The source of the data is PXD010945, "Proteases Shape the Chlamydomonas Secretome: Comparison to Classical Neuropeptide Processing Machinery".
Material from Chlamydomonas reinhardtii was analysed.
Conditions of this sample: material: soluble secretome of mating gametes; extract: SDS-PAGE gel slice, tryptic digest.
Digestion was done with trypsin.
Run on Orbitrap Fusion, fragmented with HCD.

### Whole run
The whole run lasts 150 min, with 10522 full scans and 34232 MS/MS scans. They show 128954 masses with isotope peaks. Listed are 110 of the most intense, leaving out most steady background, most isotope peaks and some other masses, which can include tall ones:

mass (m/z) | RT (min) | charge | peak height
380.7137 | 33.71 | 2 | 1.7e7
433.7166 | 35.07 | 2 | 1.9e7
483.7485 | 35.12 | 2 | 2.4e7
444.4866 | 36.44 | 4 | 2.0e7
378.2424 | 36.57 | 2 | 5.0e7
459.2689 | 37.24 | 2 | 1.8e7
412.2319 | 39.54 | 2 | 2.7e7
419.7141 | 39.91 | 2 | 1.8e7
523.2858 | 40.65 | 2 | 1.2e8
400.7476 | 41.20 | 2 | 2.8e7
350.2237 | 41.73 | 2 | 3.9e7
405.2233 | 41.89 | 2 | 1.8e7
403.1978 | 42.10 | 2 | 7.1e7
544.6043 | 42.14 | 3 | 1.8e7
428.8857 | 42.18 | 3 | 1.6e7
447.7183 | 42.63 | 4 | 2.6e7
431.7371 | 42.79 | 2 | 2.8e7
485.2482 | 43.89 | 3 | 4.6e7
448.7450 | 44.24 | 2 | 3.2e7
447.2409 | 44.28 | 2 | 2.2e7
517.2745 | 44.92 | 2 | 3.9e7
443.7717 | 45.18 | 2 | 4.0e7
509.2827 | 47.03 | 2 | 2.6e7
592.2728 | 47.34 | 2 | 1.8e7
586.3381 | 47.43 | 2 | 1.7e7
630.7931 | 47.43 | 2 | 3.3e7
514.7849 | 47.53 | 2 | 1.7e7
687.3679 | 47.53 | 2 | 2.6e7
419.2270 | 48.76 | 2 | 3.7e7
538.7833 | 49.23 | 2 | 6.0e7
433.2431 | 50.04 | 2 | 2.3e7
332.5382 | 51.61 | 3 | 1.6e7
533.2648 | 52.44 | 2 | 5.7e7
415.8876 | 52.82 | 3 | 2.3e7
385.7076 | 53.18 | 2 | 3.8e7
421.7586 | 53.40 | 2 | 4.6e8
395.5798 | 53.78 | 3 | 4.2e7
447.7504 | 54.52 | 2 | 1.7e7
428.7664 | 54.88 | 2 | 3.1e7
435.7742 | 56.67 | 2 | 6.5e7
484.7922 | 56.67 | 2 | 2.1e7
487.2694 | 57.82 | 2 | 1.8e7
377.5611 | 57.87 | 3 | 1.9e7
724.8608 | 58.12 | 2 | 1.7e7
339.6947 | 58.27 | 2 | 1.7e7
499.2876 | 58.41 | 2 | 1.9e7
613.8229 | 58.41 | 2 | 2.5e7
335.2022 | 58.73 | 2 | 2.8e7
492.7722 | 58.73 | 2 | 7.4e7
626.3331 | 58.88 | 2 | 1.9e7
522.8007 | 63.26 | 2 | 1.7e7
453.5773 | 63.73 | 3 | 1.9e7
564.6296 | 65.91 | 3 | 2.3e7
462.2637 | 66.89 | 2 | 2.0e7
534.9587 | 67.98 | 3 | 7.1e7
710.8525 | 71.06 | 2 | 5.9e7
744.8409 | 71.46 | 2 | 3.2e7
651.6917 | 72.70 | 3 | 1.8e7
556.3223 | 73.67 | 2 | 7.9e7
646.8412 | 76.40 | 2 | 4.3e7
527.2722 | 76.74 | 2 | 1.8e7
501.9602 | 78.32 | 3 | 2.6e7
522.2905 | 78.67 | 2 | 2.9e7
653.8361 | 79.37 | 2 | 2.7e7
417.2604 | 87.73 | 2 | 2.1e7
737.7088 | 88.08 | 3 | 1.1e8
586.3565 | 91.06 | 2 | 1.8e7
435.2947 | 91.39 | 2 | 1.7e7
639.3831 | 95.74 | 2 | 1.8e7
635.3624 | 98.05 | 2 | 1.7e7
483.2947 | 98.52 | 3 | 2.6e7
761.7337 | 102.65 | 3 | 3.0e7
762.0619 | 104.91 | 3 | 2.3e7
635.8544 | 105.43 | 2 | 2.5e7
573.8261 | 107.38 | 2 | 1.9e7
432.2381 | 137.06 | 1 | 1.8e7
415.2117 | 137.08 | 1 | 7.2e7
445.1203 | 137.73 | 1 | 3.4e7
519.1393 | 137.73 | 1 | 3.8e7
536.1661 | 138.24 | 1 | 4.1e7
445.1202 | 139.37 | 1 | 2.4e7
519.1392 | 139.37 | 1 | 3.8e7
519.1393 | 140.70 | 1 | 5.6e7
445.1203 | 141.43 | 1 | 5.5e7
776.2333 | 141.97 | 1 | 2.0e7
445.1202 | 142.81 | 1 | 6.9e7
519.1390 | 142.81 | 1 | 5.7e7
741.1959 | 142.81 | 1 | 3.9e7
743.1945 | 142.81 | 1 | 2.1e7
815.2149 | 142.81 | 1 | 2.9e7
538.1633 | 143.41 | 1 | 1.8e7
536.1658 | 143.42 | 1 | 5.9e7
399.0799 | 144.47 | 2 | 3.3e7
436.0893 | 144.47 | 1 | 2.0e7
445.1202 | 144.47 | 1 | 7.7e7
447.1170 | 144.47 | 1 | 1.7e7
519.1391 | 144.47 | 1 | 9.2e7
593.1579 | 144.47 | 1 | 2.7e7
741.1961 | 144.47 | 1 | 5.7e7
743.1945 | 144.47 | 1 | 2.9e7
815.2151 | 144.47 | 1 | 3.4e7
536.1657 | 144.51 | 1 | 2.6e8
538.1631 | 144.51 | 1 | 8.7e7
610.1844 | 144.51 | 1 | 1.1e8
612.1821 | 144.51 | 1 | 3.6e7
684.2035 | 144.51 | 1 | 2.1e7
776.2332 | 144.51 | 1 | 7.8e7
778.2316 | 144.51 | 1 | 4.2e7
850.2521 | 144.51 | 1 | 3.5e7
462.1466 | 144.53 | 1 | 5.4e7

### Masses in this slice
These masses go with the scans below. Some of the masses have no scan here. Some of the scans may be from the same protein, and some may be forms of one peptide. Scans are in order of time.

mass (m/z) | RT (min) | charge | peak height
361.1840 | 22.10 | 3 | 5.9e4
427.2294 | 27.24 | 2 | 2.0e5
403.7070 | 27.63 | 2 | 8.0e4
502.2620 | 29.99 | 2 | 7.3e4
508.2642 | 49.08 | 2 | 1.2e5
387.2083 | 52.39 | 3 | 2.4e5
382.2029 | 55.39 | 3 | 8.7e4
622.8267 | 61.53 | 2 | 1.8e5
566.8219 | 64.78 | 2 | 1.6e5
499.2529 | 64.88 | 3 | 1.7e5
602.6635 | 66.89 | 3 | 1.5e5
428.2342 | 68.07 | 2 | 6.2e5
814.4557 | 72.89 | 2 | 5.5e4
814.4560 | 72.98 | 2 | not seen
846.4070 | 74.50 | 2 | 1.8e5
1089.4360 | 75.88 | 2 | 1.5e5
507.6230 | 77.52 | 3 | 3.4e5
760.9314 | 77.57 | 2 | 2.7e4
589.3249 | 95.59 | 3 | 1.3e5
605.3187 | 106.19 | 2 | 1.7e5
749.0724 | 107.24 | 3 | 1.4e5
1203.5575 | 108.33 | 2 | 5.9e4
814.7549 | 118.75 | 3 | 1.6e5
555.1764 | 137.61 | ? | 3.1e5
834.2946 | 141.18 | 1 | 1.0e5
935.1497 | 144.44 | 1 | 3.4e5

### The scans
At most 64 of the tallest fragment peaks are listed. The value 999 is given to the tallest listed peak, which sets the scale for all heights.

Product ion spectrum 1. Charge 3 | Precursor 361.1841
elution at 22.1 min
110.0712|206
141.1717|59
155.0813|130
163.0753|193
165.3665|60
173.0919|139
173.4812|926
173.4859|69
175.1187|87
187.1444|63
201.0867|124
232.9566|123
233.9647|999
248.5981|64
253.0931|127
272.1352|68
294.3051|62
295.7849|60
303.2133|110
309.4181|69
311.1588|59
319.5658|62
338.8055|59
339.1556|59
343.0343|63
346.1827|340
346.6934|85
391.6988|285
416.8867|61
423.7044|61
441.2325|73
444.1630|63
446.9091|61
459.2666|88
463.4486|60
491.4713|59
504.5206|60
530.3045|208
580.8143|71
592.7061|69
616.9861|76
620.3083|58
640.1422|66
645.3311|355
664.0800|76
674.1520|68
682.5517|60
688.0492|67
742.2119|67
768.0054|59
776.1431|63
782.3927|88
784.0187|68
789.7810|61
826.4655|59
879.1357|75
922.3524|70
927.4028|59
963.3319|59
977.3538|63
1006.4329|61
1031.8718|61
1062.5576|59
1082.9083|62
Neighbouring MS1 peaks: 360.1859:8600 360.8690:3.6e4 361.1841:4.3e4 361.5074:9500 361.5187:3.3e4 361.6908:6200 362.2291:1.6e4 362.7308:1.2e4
Peptide call: AEVHDAIGNR
Estimated confidence: firm
Source protein: SF-assemblin (Q39618)
Fragment assignments:
645.3311	y6
346.1827	y3
391.6988	y7²⁺
530.3045	y5
110.0712	H immonium
173.0919	a2
201.0867	b2
782.3927	y7
459.2666	y4
175.1187	y1
441.2325	y8²⁺
272.1352	y2-NH3

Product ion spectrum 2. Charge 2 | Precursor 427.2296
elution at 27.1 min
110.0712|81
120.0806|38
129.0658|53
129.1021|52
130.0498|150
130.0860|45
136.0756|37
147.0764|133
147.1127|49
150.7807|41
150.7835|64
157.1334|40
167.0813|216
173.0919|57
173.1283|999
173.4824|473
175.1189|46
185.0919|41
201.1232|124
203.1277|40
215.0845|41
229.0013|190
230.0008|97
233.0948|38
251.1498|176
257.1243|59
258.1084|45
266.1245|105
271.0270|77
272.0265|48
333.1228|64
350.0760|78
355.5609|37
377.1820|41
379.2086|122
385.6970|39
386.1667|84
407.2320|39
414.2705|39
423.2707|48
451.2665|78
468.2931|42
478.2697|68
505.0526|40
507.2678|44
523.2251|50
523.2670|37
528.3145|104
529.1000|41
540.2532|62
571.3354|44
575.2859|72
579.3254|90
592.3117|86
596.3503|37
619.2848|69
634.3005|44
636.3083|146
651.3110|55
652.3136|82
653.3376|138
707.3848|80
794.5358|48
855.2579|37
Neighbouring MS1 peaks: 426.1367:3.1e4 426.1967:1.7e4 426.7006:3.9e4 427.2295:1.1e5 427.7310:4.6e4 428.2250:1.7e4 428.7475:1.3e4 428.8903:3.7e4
Peptide call: SLLHQQQ
Estimated confidence: firm
Source protein: Uncharacterized protein (CHLRE_01g032700v5, A8HQP1)
Fragment assignments:
173.1283	a2
130.0498	y1-NH3
636.3083	y5-NH3
653.3376	y5
147.0764	y1
201.1232	b2
379.2086	int LHQ
579.3254	b5
386.1667	y3-NH3
110.0712	H immonium
707.3848	b6
451.2665	b4
540.2532	y4
257.1243	y2-H2O
129.0658	y1-H2O
523.2251	y4-NH3
423.2707	a4
258.1084	y2-NH3
507.2678	int LHQQ

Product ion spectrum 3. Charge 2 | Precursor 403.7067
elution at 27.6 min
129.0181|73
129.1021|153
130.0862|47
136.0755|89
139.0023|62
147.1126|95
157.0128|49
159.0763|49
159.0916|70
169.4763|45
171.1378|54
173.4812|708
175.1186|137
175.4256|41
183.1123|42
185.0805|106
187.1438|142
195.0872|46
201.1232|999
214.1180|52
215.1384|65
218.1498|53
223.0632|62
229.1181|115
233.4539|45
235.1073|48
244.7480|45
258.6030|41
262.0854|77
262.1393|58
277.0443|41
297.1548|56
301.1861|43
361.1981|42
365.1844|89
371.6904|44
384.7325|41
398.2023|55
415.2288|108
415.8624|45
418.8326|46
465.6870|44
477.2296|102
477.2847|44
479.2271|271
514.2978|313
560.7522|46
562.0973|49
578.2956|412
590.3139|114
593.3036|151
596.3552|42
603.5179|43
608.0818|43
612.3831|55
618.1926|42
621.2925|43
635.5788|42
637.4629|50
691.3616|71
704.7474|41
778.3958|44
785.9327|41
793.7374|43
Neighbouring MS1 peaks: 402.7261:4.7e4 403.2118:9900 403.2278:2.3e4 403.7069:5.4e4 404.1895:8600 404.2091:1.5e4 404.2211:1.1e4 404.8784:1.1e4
Peptide call: DLVNM(+15.99)AK
Estimated confidence: firm
Source protein: rRNA 2'-O-methyltransferase fibrillarin (CHLRE_02g077300v5, A8IA86)
Fragment assignments:
201.1232	a2
578.2956	y5
514.2978	y5-CH4SO
479.2271	y4
129.1021	y1-H2O
229.1181	b2
415.2288	y4-CH4SO
147.1126	y1
365.1844	y3
218.1498	y2
130.0862	y1-NH3
301.1861	y3-CH4SO

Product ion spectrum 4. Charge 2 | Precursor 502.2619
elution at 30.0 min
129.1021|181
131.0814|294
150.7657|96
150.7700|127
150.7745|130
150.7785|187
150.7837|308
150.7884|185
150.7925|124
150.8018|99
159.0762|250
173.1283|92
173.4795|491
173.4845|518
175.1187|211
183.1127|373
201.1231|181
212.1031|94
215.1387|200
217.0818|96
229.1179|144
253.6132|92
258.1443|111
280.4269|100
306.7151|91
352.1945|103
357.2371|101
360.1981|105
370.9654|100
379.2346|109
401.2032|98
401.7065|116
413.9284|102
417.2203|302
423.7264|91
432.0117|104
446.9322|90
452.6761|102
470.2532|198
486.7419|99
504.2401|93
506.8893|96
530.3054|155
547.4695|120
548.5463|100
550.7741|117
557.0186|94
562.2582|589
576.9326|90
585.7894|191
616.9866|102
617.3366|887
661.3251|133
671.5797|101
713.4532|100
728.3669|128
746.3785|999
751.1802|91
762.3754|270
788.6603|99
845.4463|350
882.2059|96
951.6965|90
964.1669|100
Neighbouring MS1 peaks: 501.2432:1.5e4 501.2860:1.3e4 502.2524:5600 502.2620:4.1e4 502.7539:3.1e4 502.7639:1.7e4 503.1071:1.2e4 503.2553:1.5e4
Peptide call: SAVESLNQR
Estimated confidence: firm
Source protein: SF-assemblin (Q39618)
Fragment assignments:
746.3785	y6
617.3366	y5
845.4463	y7
417.2203	y3
131.0814	a2
159.0762	b2
175.1187	y1
530.3054	y4
728.3669	y6-H2O
258.1443	b3

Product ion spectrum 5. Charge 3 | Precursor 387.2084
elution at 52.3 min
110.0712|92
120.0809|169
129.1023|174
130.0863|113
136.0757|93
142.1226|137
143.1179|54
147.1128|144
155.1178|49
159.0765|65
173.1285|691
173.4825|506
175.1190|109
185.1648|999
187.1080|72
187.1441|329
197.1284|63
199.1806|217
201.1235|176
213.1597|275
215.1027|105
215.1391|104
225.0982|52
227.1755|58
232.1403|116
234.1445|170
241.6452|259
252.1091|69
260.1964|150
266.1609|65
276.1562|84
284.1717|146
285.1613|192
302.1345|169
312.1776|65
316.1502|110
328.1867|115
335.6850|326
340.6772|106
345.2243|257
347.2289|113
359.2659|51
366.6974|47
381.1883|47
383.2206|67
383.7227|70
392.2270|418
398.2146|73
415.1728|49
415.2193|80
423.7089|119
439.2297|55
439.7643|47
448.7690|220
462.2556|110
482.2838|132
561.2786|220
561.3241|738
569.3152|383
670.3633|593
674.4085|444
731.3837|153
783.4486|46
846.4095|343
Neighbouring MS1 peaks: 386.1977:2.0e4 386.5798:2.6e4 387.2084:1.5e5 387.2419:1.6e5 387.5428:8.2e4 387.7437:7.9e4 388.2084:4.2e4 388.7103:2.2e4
Peptide call: ITVDGIYNHK
Estimated confidence: firm
Source protein: Sulfur stress regulator (Sac3, Q9ZSM9)
Fragment assignments:
846.4095	y7
187.1441	a2
561.2786	y4
129.1023	y1-H2O
731.3837	y6
284.1717	y2
147.1128	y1
423.7089	y7²⁺
130.0863	y1-NH3
215.1391	b2
136.0757	Y immonium
110.0712	H immonium
398.2146	y3
266.1609	y2-H2O
197.1284	b2-H2O
381.1883	y3-NH3

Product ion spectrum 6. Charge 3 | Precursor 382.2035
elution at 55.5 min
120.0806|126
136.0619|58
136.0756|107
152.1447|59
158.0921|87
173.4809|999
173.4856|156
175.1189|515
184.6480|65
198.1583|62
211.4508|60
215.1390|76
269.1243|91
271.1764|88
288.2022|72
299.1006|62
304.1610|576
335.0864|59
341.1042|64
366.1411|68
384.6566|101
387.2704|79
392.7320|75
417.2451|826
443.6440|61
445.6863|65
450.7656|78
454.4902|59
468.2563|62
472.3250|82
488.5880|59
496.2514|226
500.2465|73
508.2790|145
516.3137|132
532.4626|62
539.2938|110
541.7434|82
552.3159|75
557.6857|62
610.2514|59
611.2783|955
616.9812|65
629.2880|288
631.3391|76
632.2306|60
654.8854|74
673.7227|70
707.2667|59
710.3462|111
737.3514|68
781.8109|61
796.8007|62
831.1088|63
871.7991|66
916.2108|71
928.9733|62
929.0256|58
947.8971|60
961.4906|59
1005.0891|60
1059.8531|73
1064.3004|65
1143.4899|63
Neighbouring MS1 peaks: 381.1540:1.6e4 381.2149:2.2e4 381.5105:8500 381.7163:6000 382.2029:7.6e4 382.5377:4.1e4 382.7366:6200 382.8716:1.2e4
Peptide call: EDRLDVLER
Estimated confidence: firm
Source protein: asparagine--tRNA ligase (CHLRE_03g193800v5, A0A2K3DYJ4)
Fragment assignments:
611.2783	b5-H2O
417.2451	y3
304.1610	y2
175.1189	y1
629.2880	b5
496.2514	b4-H2O
508.2790	y8²⁺
516.3137	y4
710.3462	b6-H2O
158.0921	y1-NH3
450.7656	y7²⁺
631.3391	y5
500.2465	int DRLD

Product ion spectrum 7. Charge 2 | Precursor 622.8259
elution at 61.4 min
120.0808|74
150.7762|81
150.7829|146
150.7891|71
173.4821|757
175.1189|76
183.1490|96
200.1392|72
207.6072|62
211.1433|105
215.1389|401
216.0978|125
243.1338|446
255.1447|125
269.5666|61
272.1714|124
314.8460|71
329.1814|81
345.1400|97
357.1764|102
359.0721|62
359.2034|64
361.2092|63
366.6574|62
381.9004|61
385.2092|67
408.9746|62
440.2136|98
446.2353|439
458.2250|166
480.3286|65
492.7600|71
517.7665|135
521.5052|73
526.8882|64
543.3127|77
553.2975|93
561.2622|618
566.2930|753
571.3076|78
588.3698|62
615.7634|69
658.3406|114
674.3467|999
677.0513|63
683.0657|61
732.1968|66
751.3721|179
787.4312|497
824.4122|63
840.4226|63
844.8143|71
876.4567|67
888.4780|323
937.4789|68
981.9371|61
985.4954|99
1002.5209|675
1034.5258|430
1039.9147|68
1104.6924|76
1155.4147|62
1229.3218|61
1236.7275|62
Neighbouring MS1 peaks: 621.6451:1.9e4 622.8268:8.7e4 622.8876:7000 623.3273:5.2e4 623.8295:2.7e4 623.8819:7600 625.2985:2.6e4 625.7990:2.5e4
Peptide call: LENTLLDSSPR
Estimated confidence: firm
Source protein: Sulfur stress regulator (Sac3, Q9ZSM9)
Fragment assignments:
674.3467	y6
1002.5209	y9
561.2622	y5
787.4312	y7
243.1338	b2
446.2353	y4
215.1389	a2
888.4780	y8
458.2250	b4
216.0978	int NT
255.1447	y2-NH3
272.1714	y2
357.1764	b3
985.4954	y9-NH3
440.2136	b4-H2O
345.1400	int ENT
553.2975	b5-H2O
329.1814	a3
571.3076	b5
543.3127	a5
175.1189	y1
492.7600	y9-H2O²⁺
385.2092	y7-H2O²⁺
359.2034	y3

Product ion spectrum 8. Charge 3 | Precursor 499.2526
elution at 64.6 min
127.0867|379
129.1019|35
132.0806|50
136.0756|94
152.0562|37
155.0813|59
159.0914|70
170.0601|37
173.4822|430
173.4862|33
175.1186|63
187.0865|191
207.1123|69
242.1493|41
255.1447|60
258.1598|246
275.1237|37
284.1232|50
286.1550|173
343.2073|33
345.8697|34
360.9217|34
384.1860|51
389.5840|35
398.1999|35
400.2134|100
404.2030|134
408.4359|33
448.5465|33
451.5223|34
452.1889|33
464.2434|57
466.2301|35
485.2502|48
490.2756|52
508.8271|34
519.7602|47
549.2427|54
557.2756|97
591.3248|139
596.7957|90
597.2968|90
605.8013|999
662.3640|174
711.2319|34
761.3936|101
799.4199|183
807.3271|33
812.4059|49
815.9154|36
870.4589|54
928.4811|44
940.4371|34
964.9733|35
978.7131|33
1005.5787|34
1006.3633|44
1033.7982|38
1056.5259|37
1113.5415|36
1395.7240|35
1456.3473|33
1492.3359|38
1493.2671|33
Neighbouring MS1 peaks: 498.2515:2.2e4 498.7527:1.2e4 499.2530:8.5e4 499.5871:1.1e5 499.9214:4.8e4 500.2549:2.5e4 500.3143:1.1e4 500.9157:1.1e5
Peptide call: VWPGEGAHATFAPR
Estimated confidence: firm
Source protein: Uncharacterized protein (CHLRE_01g032700v5, A8HQP1)
Fragment assignments:
605.8013	y12²⁺
127.0867	int PG-CO
258.1598	a2
799.4199	y7
662.3640	y6
286.1550	b2
591.3248	y5
404.2030	y12³⁺
400.2134	y7²⁺
557.2756	y11²⁺
597.2968	y12-H2O²⁺ 13C
596.7957	y12-H2O²⁺
159.0914	W immonium
175.1186	y1
255.1447	y2-NH3
155.0813	int PG
464.2434	y9²⁺
870.4589	y8
549.2427	int PGEGAH
490.2756	y4
284.1232	int PGE
519.7602	y10-H2O²⁺
1056.5259	y10
1113.5415	y11
466.2301	y13³⁺
343.2073	y3

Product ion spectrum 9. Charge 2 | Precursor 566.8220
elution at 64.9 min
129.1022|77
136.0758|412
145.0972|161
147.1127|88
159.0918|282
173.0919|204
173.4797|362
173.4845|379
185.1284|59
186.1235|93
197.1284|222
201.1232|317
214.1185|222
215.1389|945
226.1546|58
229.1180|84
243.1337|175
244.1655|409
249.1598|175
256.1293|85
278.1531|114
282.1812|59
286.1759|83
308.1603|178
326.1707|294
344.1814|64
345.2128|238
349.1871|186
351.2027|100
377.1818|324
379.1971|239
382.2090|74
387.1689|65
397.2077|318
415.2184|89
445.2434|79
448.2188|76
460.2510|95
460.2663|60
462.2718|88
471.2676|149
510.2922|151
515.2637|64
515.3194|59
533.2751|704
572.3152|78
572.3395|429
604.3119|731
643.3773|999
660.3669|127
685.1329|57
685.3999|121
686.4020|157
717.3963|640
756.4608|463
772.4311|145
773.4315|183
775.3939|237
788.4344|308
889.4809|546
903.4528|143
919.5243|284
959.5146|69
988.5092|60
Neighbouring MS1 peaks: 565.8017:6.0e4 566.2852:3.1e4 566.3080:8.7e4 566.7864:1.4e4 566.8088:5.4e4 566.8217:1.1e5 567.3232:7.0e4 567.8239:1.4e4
Peptide call: GGVYIAGGITPK
Estimated confidence: firm
Source protein: Uncharacterized protein (CHLRE_01g032700v5, A8HQP1)
Fragment assignments:
643.3773	y7
889.4809	b10
756.4608	y8
572.3395	y6
136.0758	Y immonium
244.1655	y2
377.1818	b4
788.4344	b9
919.5243	y9
345.2128	y3
214.1185	b3
349.1871	a4
186.1235	a3
147.1127	y1
129.1022	y1-H2O
460.2663	y9²⁺
515.3194	y5
226.1546	y2-H2O
Probable co-eluting peptide: EITALAPSAMK (2+, m/z 566.31): b2 243.1337, y2 278.1531, b3 344.1814, b4 415.2184, y5 533.2751, y6 604.3119, y7 717.3963

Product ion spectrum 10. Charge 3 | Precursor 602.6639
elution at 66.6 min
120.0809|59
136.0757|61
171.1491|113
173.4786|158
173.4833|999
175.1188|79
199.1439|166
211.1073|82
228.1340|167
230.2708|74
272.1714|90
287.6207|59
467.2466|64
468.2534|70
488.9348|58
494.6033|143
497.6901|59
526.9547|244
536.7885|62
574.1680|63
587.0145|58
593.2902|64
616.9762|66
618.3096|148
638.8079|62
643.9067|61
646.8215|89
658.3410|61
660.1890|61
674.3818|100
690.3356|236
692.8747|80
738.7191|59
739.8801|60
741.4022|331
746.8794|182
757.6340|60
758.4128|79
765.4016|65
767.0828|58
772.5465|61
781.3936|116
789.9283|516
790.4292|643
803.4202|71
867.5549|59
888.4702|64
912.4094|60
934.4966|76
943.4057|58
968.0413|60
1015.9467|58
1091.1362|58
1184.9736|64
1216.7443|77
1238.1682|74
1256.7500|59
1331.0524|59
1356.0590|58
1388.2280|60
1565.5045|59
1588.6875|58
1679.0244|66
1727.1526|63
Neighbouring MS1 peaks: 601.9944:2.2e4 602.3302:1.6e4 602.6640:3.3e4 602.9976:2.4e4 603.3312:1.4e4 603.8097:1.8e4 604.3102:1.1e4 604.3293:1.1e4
Peptide call: VQPPPEGLQSVEEIKR
Estimated confidence: good
Source protein: Sulfur stress regulator (Sac3, Q9ZSM9)
Fragment assignments:
790.4292	y14²⁺ 13C
789.9283	y14²⁺
741.4022	y13²⁺
526.9547	y14³⁺
228.1340	b2
494.6033	y13³⁺
674.3818	y5
211.1073	b2-NH3
692.8747	y12²⁺
175.1188	y1

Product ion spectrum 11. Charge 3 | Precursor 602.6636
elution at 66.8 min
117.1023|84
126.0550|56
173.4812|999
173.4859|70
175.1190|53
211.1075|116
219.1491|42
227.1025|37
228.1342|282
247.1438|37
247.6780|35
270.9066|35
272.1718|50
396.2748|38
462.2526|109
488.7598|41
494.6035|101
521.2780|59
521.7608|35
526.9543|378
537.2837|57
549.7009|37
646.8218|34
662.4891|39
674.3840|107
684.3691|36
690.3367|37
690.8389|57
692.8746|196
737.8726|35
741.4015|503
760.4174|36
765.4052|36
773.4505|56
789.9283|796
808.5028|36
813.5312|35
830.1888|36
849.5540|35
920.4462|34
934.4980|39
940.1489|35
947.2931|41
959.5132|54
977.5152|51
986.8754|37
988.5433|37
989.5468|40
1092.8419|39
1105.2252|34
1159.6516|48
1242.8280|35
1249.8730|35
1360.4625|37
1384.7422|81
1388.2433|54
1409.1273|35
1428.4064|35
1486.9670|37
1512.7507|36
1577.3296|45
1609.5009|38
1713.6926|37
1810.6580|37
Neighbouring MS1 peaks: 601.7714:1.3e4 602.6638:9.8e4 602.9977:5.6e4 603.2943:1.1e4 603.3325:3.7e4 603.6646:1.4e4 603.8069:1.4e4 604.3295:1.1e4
The same precursor as scan 10 and at about the same time. Shared peaks include scan 10's b2, y1, y5, y12²⁺, y13²⁺, y13³⁺, y14²⁺ and y14³⁺.
Peptide call: VQPPPEGLQSVEEIKR
Estimated confidence: good
Source protein: Sulfur stress regulator (Sac3, Q9ZSM9)
Fragment assignments:
789.9283	y14²⁺
741.4015	y13²⁺
526.9543	y14³⁺
228.1342	b2
692.8746	y12²⁺
211.1075	b2-NH3
674.3840	y5
494.6035	y13³⁺
1384.7422	y12
773.4505	y6
175.1190	y1
989.5468	y8 13C
988.5433	y8

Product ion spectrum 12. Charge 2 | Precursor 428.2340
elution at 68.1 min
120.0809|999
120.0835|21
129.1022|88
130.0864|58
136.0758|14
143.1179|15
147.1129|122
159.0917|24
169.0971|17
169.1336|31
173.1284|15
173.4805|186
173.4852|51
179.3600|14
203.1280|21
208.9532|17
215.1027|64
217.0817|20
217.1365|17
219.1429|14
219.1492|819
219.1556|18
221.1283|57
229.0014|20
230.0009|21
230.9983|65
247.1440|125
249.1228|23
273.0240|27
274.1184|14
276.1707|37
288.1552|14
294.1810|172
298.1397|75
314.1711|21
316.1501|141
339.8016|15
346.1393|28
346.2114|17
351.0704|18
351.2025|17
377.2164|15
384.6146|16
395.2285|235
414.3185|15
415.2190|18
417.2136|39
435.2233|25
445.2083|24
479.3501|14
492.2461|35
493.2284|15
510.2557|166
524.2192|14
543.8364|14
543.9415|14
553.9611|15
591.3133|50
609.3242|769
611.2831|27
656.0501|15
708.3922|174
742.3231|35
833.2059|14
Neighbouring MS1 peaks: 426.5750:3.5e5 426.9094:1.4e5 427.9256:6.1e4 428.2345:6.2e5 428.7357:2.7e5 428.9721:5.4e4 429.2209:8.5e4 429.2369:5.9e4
Peptide call: FVVDTFK
Estimated confidence: firm
Source protein: PDZ domain-containing protein (CHLRE_16g668600v5, A8JB36)
Fragment assignments:
120.0809	F immonium
219.1492	a2
609.3242	y5
395.2285	y3
708.3922	y6
294.1810	y2
510.2557	y4
316.1501	int VDT
247.1440	b2
147.1129	y1
129.1022	y1-H2O
298.1397	int VDT-H2O
215.1027	int VD
130.0864	y1-NH3
221.1283	int TF-CO
591.3133	y5-H2O
276.1707	y2-H2O
492.2461	y4-H2O
249.1228	int TF
314.1711	int VVD
217.0817	int DT
415.2190	int VVDT
346.2114	b3
377.2164	y3-H2O
493.2284	y4-NH3

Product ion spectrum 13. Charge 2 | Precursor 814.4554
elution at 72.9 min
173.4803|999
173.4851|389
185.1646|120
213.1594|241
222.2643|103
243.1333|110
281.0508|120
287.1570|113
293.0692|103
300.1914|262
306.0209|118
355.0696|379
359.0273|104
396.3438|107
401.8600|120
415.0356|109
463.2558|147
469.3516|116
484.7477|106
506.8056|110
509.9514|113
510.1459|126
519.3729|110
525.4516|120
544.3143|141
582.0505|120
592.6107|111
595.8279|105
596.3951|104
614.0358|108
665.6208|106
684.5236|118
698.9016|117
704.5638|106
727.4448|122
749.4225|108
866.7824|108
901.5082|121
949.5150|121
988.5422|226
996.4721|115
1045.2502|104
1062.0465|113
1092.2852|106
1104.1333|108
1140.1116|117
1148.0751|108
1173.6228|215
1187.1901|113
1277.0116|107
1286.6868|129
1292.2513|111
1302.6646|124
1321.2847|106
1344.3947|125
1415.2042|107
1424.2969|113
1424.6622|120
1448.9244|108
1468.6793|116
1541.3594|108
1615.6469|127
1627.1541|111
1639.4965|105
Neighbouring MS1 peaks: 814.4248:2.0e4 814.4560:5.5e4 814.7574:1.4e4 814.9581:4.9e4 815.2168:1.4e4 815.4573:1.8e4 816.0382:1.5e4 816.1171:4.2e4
Peptide call: LVLEGQSSPVSSAVVR
Estimated confidence: good
Source protein: Uncharacterized protein (CHLRE_07g315300v5, A8I693)
Fragment assignments:
213.1594	b2
988.5422	y10
1173.6228	y12
1302.6646	y13
901.5082	y9
185.1646	a2

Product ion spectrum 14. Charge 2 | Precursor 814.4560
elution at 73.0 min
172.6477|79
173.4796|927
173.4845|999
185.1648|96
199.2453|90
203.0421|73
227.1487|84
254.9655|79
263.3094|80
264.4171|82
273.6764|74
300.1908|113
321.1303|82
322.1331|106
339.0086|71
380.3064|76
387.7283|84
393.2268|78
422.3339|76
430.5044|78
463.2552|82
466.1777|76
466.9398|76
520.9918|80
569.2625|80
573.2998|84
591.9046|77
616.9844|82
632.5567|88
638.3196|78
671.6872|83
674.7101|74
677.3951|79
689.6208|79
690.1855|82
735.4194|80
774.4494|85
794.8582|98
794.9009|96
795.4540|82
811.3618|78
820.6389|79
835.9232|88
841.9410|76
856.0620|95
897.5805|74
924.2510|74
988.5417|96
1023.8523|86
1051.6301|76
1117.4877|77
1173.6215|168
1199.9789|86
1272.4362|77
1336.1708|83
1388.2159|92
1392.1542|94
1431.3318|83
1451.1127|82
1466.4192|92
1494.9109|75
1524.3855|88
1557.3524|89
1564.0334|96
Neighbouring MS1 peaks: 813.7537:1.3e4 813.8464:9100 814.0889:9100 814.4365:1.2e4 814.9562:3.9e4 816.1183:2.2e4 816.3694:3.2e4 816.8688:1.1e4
Peptide call: LVLEGQSSPVSSAVVR
Estimated confidence: tentative
Source protein: Uncharacterized protein (CHLRE_07g315300v5, A8I693), if the peptide is right
Fragment assignments:
1173.6215	y12
185.1648	a2
988.5417	y10

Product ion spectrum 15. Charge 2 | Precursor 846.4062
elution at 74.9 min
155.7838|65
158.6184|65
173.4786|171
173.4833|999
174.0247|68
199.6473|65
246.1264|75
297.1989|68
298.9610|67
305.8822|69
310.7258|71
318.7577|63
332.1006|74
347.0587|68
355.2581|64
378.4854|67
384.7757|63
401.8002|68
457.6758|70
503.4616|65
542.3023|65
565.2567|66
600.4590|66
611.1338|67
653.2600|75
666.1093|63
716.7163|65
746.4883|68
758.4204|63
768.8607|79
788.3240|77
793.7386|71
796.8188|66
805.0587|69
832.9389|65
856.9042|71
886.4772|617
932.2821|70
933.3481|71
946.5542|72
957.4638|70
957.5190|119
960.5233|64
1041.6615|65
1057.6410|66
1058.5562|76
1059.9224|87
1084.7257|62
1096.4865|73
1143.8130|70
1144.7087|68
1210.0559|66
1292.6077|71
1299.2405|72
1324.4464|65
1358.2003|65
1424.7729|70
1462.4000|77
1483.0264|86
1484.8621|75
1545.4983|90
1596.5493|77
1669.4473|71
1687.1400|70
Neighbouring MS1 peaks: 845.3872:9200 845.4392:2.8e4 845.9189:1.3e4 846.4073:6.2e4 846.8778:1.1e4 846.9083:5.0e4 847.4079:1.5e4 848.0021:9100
Peptide call: ASC(+57.02)IDSTAPPEAVFAR
Estimated confidence: tentative
Source protein: rRNA 2'-O-methyltransferase fibrillarin (CHLRE_02g077300v5, A8IA86), if the peptide is right
Fragment assignments:
886.4772	y8
957.5190	y9
788.3240	b8-H2O
1058.5562	y10

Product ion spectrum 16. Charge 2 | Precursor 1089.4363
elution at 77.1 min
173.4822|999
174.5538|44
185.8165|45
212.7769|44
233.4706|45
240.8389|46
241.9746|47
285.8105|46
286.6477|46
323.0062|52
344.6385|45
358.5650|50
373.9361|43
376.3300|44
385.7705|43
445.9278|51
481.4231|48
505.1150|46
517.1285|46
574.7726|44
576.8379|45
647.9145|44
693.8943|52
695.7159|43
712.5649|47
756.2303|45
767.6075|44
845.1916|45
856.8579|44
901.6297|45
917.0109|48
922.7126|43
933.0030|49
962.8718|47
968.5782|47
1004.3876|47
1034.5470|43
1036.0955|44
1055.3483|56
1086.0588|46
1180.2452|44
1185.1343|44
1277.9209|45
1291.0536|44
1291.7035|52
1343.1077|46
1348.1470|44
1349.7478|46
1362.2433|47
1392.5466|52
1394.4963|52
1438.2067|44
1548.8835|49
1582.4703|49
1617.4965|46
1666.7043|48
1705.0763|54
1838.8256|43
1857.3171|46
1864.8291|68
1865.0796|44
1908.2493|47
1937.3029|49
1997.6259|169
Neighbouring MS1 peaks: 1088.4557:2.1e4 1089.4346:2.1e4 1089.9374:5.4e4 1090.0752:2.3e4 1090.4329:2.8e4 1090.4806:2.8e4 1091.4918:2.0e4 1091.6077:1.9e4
Peptide call: no peptide assigned

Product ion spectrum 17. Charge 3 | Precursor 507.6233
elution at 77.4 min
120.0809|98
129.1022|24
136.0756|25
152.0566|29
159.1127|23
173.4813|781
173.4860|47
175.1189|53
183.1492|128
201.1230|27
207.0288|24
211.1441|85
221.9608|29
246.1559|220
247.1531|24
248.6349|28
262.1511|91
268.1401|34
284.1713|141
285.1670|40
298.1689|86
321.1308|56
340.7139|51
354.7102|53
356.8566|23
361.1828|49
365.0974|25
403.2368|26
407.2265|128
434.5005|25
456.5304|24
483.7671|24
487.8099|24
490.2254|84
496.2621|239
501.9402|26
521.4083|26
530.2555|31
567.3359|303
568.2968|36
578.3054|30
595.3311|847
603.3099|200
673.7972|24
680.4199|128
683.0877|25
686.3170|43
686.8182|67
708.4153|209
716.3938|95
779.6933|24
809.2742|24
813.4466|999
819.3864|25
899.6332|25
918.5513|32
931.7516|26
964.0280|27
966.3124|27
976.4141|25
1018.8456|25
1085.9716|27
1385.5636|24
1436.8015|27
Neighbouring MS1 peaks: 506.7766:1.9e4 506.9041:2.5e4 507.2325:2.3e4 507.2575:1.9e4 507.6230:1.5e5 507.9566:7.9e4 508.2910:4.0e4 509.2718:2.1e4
Peptide call: QRPNVIPIIEDAR
Estimated confidence: firm
Source protein: rRNA 2'-O-methyltransferase fibrillarin (CHLRE_02g077300v5, A8IA86)
Fragment assignments:
813.4466	y7
595.3311	b5
567.3359	a5
496.2621	b4
246.1559	y2
708.4153	b6
603.3099	y5
183.1492	int IP-CO
407.2265	y7²⁺
680.4199	a6
716.3938	y6
298.1689	b5²⁺
211.1441	int IP
490.2254	y4
354.7102	b6²⁺
175.1189	y1
361.1828	y3
285.1670	b2
568.2968	int PIIED
268.1401	b2-NH3
918.5513	b8
578.3054	b5-NH3
248.6349	b4²⁺
403.2368	b7²⁺

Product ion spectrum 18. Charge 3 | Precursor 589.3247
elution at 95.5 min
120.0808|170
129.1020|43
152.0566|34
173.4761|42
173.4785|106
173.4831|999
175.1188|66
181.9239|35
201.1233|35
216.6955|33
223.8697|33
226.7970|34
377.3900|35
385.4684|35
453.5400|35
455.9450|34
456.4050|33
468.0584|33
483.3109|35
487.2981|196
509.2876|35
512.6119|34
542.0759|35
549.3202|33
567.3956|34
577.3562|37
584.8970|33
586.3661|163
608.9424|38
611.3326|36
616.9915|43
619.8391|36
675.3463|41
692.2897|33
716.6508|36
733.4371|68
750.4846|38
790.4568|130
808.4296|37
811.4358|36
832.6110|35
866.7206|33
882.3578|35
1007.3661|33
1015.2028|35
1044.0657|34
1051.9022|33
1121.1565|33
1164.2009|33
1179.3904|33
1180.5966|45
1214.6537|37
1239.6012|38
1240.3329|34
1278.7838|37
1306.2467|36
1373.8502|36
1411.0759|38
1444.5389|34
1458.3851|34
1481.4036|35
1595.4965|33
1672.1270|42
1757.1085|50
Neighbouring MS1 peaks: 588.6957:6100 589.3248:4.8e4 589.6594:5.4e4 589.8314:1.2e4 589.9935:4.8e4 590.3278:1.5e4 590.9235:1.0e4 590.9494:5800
Peptide call: IKDLNSGTFGFVQLAR
Estimated confidence: good
Source protein: Sulfur stress regulator (Sac3, Q9ZSM9)
Fragment assignments:
487.2981	y4
120.0808	F immonium
586.3661	y5
790.4568	y7
733.4371	y6
175.1188	y1
1180.5966	b11
811.4358	b8-H2O

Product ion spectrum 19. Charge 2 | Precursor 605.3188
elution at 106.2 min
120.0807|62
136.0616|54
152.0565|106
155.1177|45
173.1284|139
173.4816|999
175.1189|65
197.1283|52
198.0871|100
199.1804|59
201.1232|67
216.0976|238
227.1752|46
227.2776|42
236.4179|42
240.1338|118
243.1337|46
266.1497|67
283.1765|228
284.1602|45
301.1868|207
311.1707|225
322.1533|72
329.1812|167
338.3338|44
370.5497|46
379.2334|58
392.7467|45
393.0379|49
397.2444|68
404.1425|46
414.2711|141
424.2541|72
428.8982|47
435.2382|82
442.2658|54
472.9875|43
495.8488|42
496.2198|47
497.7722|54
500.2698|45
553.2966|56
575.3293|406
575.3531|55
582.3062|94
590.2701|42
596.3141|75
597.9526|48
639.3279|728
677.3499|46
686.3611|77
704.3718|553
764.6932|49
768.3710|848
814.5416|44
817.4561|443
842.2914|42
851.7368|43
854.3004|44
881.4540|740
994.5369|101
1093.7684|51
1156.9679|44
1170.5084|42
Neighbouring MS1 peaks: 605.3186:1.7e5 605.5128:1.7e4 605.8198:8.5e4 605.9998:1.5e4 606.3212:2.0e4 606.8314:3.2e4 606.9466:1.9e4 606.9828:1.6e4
Peptide call: AGSLLEGFLM(+15.99)R
Estimated confidence: firm
Source protein: Uncharacterized protein (CHLRE_01g032700v5, A8HQP1)
Fragment assignments:
768.3710	y6
881.4540	y7
639.3279	y5
704.3718	y6-CH4SO
817.4561	y7-CH4SO
575.3293	y5-CH4SO
216.0976	b3
311.1707	b4-H2O
301.1868	a4
329.1812	b4
414.2711	a5
173.1284	int SL-CO
994.5369	y8
198.0871	b3-H2O
582.3062	y4
435.2382	y3
596.3141	prec-H2O²⁺
424.2541	b5-H2O
322.1533	y2
201.1232	int SL
175.1189	y1
120.0807	F immonium
199.1804	int LL-CO
553.2966	b6-H2O
442.2658	b5
497.7722	y8²⁺
243.1337	int LE
227.1752	int LL

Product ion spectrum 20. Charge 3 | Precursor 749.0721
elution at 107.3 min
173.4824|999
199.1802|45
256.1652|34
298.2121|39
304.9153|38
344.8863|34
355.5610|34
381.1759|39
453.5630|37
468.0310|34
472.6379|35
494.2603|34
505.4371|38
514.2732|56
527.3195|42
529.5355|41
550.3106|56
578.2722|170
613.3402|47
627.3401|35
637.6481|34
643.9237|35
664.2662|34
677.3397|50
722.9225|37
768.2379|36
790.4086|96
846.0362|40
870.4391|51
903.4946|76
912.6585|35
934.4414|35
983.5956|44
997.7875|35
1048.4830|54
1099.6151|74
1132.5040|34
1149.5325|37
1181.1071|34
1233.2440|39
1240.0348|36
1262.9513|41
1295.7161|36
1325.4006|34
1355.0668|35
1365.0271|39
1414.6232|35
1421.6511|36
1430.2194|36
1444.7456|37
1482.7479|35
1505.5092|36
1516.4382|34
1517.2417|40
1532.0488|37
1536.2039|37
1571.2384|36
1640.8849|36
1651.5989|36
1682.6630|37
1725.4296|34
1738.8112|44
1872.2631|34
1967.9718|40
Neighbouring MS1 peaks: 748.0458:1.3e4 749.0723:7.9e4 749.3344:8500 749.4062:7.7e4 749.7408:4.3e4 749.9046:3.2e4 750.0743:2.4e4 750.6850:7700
Peptide call: ILAQTPLFVITNEQVGAM(+15.99)GAR
Estimated confidence: good
Source protein: Uncharacterized protein (CHLRE_01g032700v5, A8HQP1)
Fragment assignments:
578.2722	y6
514.2732	y6-CH4SO
1048.4830	y10
870.4391	y9-CH4SO
677.3397	y7
613.3402	y7-CH4SO
199.1802	a2
983.5956	b9
527.3195	b5
298.2121	b3
1149.5325	y11
1444.7456	y14-CH4SO
934.4414	y9
1132.5040	y11-NH3

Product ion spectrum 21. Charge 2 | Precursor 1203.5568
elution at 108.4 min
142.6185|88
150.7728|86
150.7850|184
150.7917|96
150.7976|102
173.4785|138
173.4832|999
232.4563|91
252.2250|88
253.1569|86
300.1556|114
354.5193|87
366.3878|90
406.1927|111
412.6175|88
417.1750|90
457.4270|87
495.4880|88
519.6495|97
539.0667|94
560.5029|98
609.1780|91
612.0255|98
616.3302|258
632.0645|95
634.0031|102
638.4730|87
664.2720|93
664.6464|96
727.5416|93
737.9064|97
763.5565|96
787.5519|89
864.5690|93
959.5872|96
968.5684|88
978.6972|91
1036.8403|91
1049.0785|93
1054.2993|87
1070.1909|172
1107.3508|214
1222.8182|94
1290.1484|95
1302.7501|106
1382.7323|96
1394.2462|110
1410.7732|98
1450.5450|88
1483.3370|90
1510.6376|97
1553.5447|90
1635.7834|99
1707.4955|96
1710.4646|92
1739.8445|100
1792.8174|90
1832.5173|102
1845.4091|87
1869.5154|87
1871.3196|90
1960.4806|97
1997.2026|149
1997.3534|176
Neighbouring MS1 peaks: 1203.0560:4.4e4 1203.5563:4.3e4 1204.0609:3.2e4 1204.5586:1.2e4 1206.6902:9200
Peptide call: unassigned

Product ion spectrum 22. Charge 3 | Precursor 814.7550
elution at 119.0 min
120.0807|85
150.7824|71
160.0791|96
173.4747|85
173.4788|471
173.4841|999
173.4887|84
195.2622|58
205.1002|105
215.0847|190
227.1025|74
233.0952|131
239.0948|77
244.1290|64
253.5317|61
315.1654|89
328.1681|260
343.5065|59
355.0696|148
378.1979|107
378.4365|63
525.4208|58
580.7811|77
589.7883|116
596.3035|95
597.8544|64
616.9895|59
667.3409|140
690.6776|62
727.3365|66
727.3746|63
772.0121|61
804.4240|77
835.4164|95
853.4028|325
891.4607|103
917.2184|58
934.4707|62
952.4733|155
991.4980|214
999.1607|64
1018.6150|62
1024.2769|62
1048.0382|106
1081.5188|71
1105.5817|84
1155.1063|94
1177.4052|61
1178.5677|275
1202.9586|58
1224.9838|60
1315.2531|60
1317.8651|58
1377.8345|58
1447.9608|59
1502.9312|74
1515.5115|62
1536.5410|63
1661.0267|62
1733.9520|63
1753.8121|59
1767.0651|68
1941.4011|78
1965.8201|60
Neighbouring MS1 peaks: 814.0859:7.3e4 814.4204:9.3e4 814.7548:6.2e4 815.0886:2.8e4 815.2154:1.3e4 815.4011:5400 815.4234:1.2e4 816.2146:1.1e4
Peptide call: no peptide assigned
Some peaks fit a peptide that may have been co-isolated: MTILNSLVDKFPEVGEAFASGSK (3+, m/z 814.09): b2 233.0952, y4 378.1979, y6 596.3035, y7 667.3409, y9 853.4028, y10 952.4733, y11 1081.5188, y12 1178.5677

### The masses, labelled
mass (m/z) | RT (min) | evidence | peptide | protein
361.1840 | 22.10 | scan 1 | AEVHDAIGNR | SF-assemblin (Q39618)
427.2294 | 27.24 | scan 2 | SLLHQQQ | Uncharacterized protein (A8HQP1)
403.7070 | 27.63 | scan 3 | DLVNM(+15.99)AK | rRNA 2'-O-methyltransferase fibrillarin (A8IA86)
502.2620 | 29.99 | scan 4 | SAVESLNQR | SF-assemblin (Q39618)
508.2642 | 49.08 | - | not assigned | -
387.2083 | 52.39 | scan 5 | ITVDGIYNHK | Sac3
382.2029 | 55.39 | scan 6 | EDRLDVLER | asparagine--tRNA ligase (A0A2K3DYJ4)
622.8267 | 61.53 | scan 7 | LENTLLDSSPR | Sac3
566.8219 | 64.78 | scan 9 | GGVYIAGGITPK | Uncharacterized protein (A8HQP1)
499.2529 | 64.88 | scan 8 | VWPGEGAHATFAPR | Uncharacterized protein (A8HQP1)
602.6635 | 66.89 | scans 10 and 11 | VQPPPEGLQSVEEIKR | Sac3
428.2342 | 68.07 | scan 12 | FVVDTFK | PDZ domain-containing protein (A8JB36)
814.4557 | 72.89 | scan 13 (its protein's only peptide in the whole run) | LVLEGQSSPVSSAVVR | Uncharacterized protein (A8I693) (rests on one peptide)
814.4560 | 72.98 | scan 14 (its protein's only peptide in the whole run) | LVLEGQSSPVSSAVVR (uncertain) | Uncharacterized protein (A8I693), if the peptide is right (rests on one peptide)
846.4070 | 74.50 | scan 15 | ASC(+57.02)IDSTAPPEAVFAR (uncertain) | rRNA 2'-O-methyltransferase fibrillarin (A8IA86), if the peptide is right
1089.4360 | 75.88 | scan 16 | not assigned | -
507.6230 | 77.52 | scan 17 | QRPNVIPIIEDAR | rRNA 2'-O-methyltransferase fibrillarin (A8IA86)
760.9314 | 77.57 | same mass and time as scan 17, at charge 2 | QRPNVIPIIEDAR | rRNA 2'-O-methyltransferase fibrillarin (A8IA86)
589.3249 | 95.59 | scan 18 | IKDLNSGTFGFVQLAR | Sac3
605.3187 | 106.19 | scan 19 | AGSLLEGFLM(+15.99)R | Uncharacterized protein (A8HQP1)
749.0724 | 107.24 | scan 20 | ILAQTPLFVITNEQVGAM(+15.99)GAR | Uncharacterized protein (A8HQP1)
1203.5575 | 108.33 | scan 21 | not assigned | -
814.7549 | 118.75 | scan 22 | not assigned | -
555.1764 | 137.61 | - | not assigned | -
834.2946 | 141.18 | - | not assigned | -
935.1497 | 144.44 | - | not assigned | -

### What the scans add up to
- Scans 1 and 4: 2 peptides of SF-assemblin (Q39618). These scans cover residues 121-129 and 211-220 of its 276 residues.
- Scans 2, 8, 9, 19 and 20: 5 peptides of Uncharacterized protein (CHLRE_01g032700v5, A8HQP1). These scans cover residues 203-216, 313-324, 331-341, 350-370 and 375-381 of its 381 residues.
- Scans 3 and 17: 2 peptides of rRNA 2'-O-methyltransferase fibrillarin (CHLRE_02g077300v5, A8IA86). These scans cover residues 193-212 of its 315 residues. Scan 15 may belong here too.
- Scans 5, 7, 10, 11 and 18: 4 peptides of Sulfur stress regulator (Sac3, Q9ZSM9). These scans cover residues 26-41, 145-155, 274-283 and 300-315 of its 357 residues.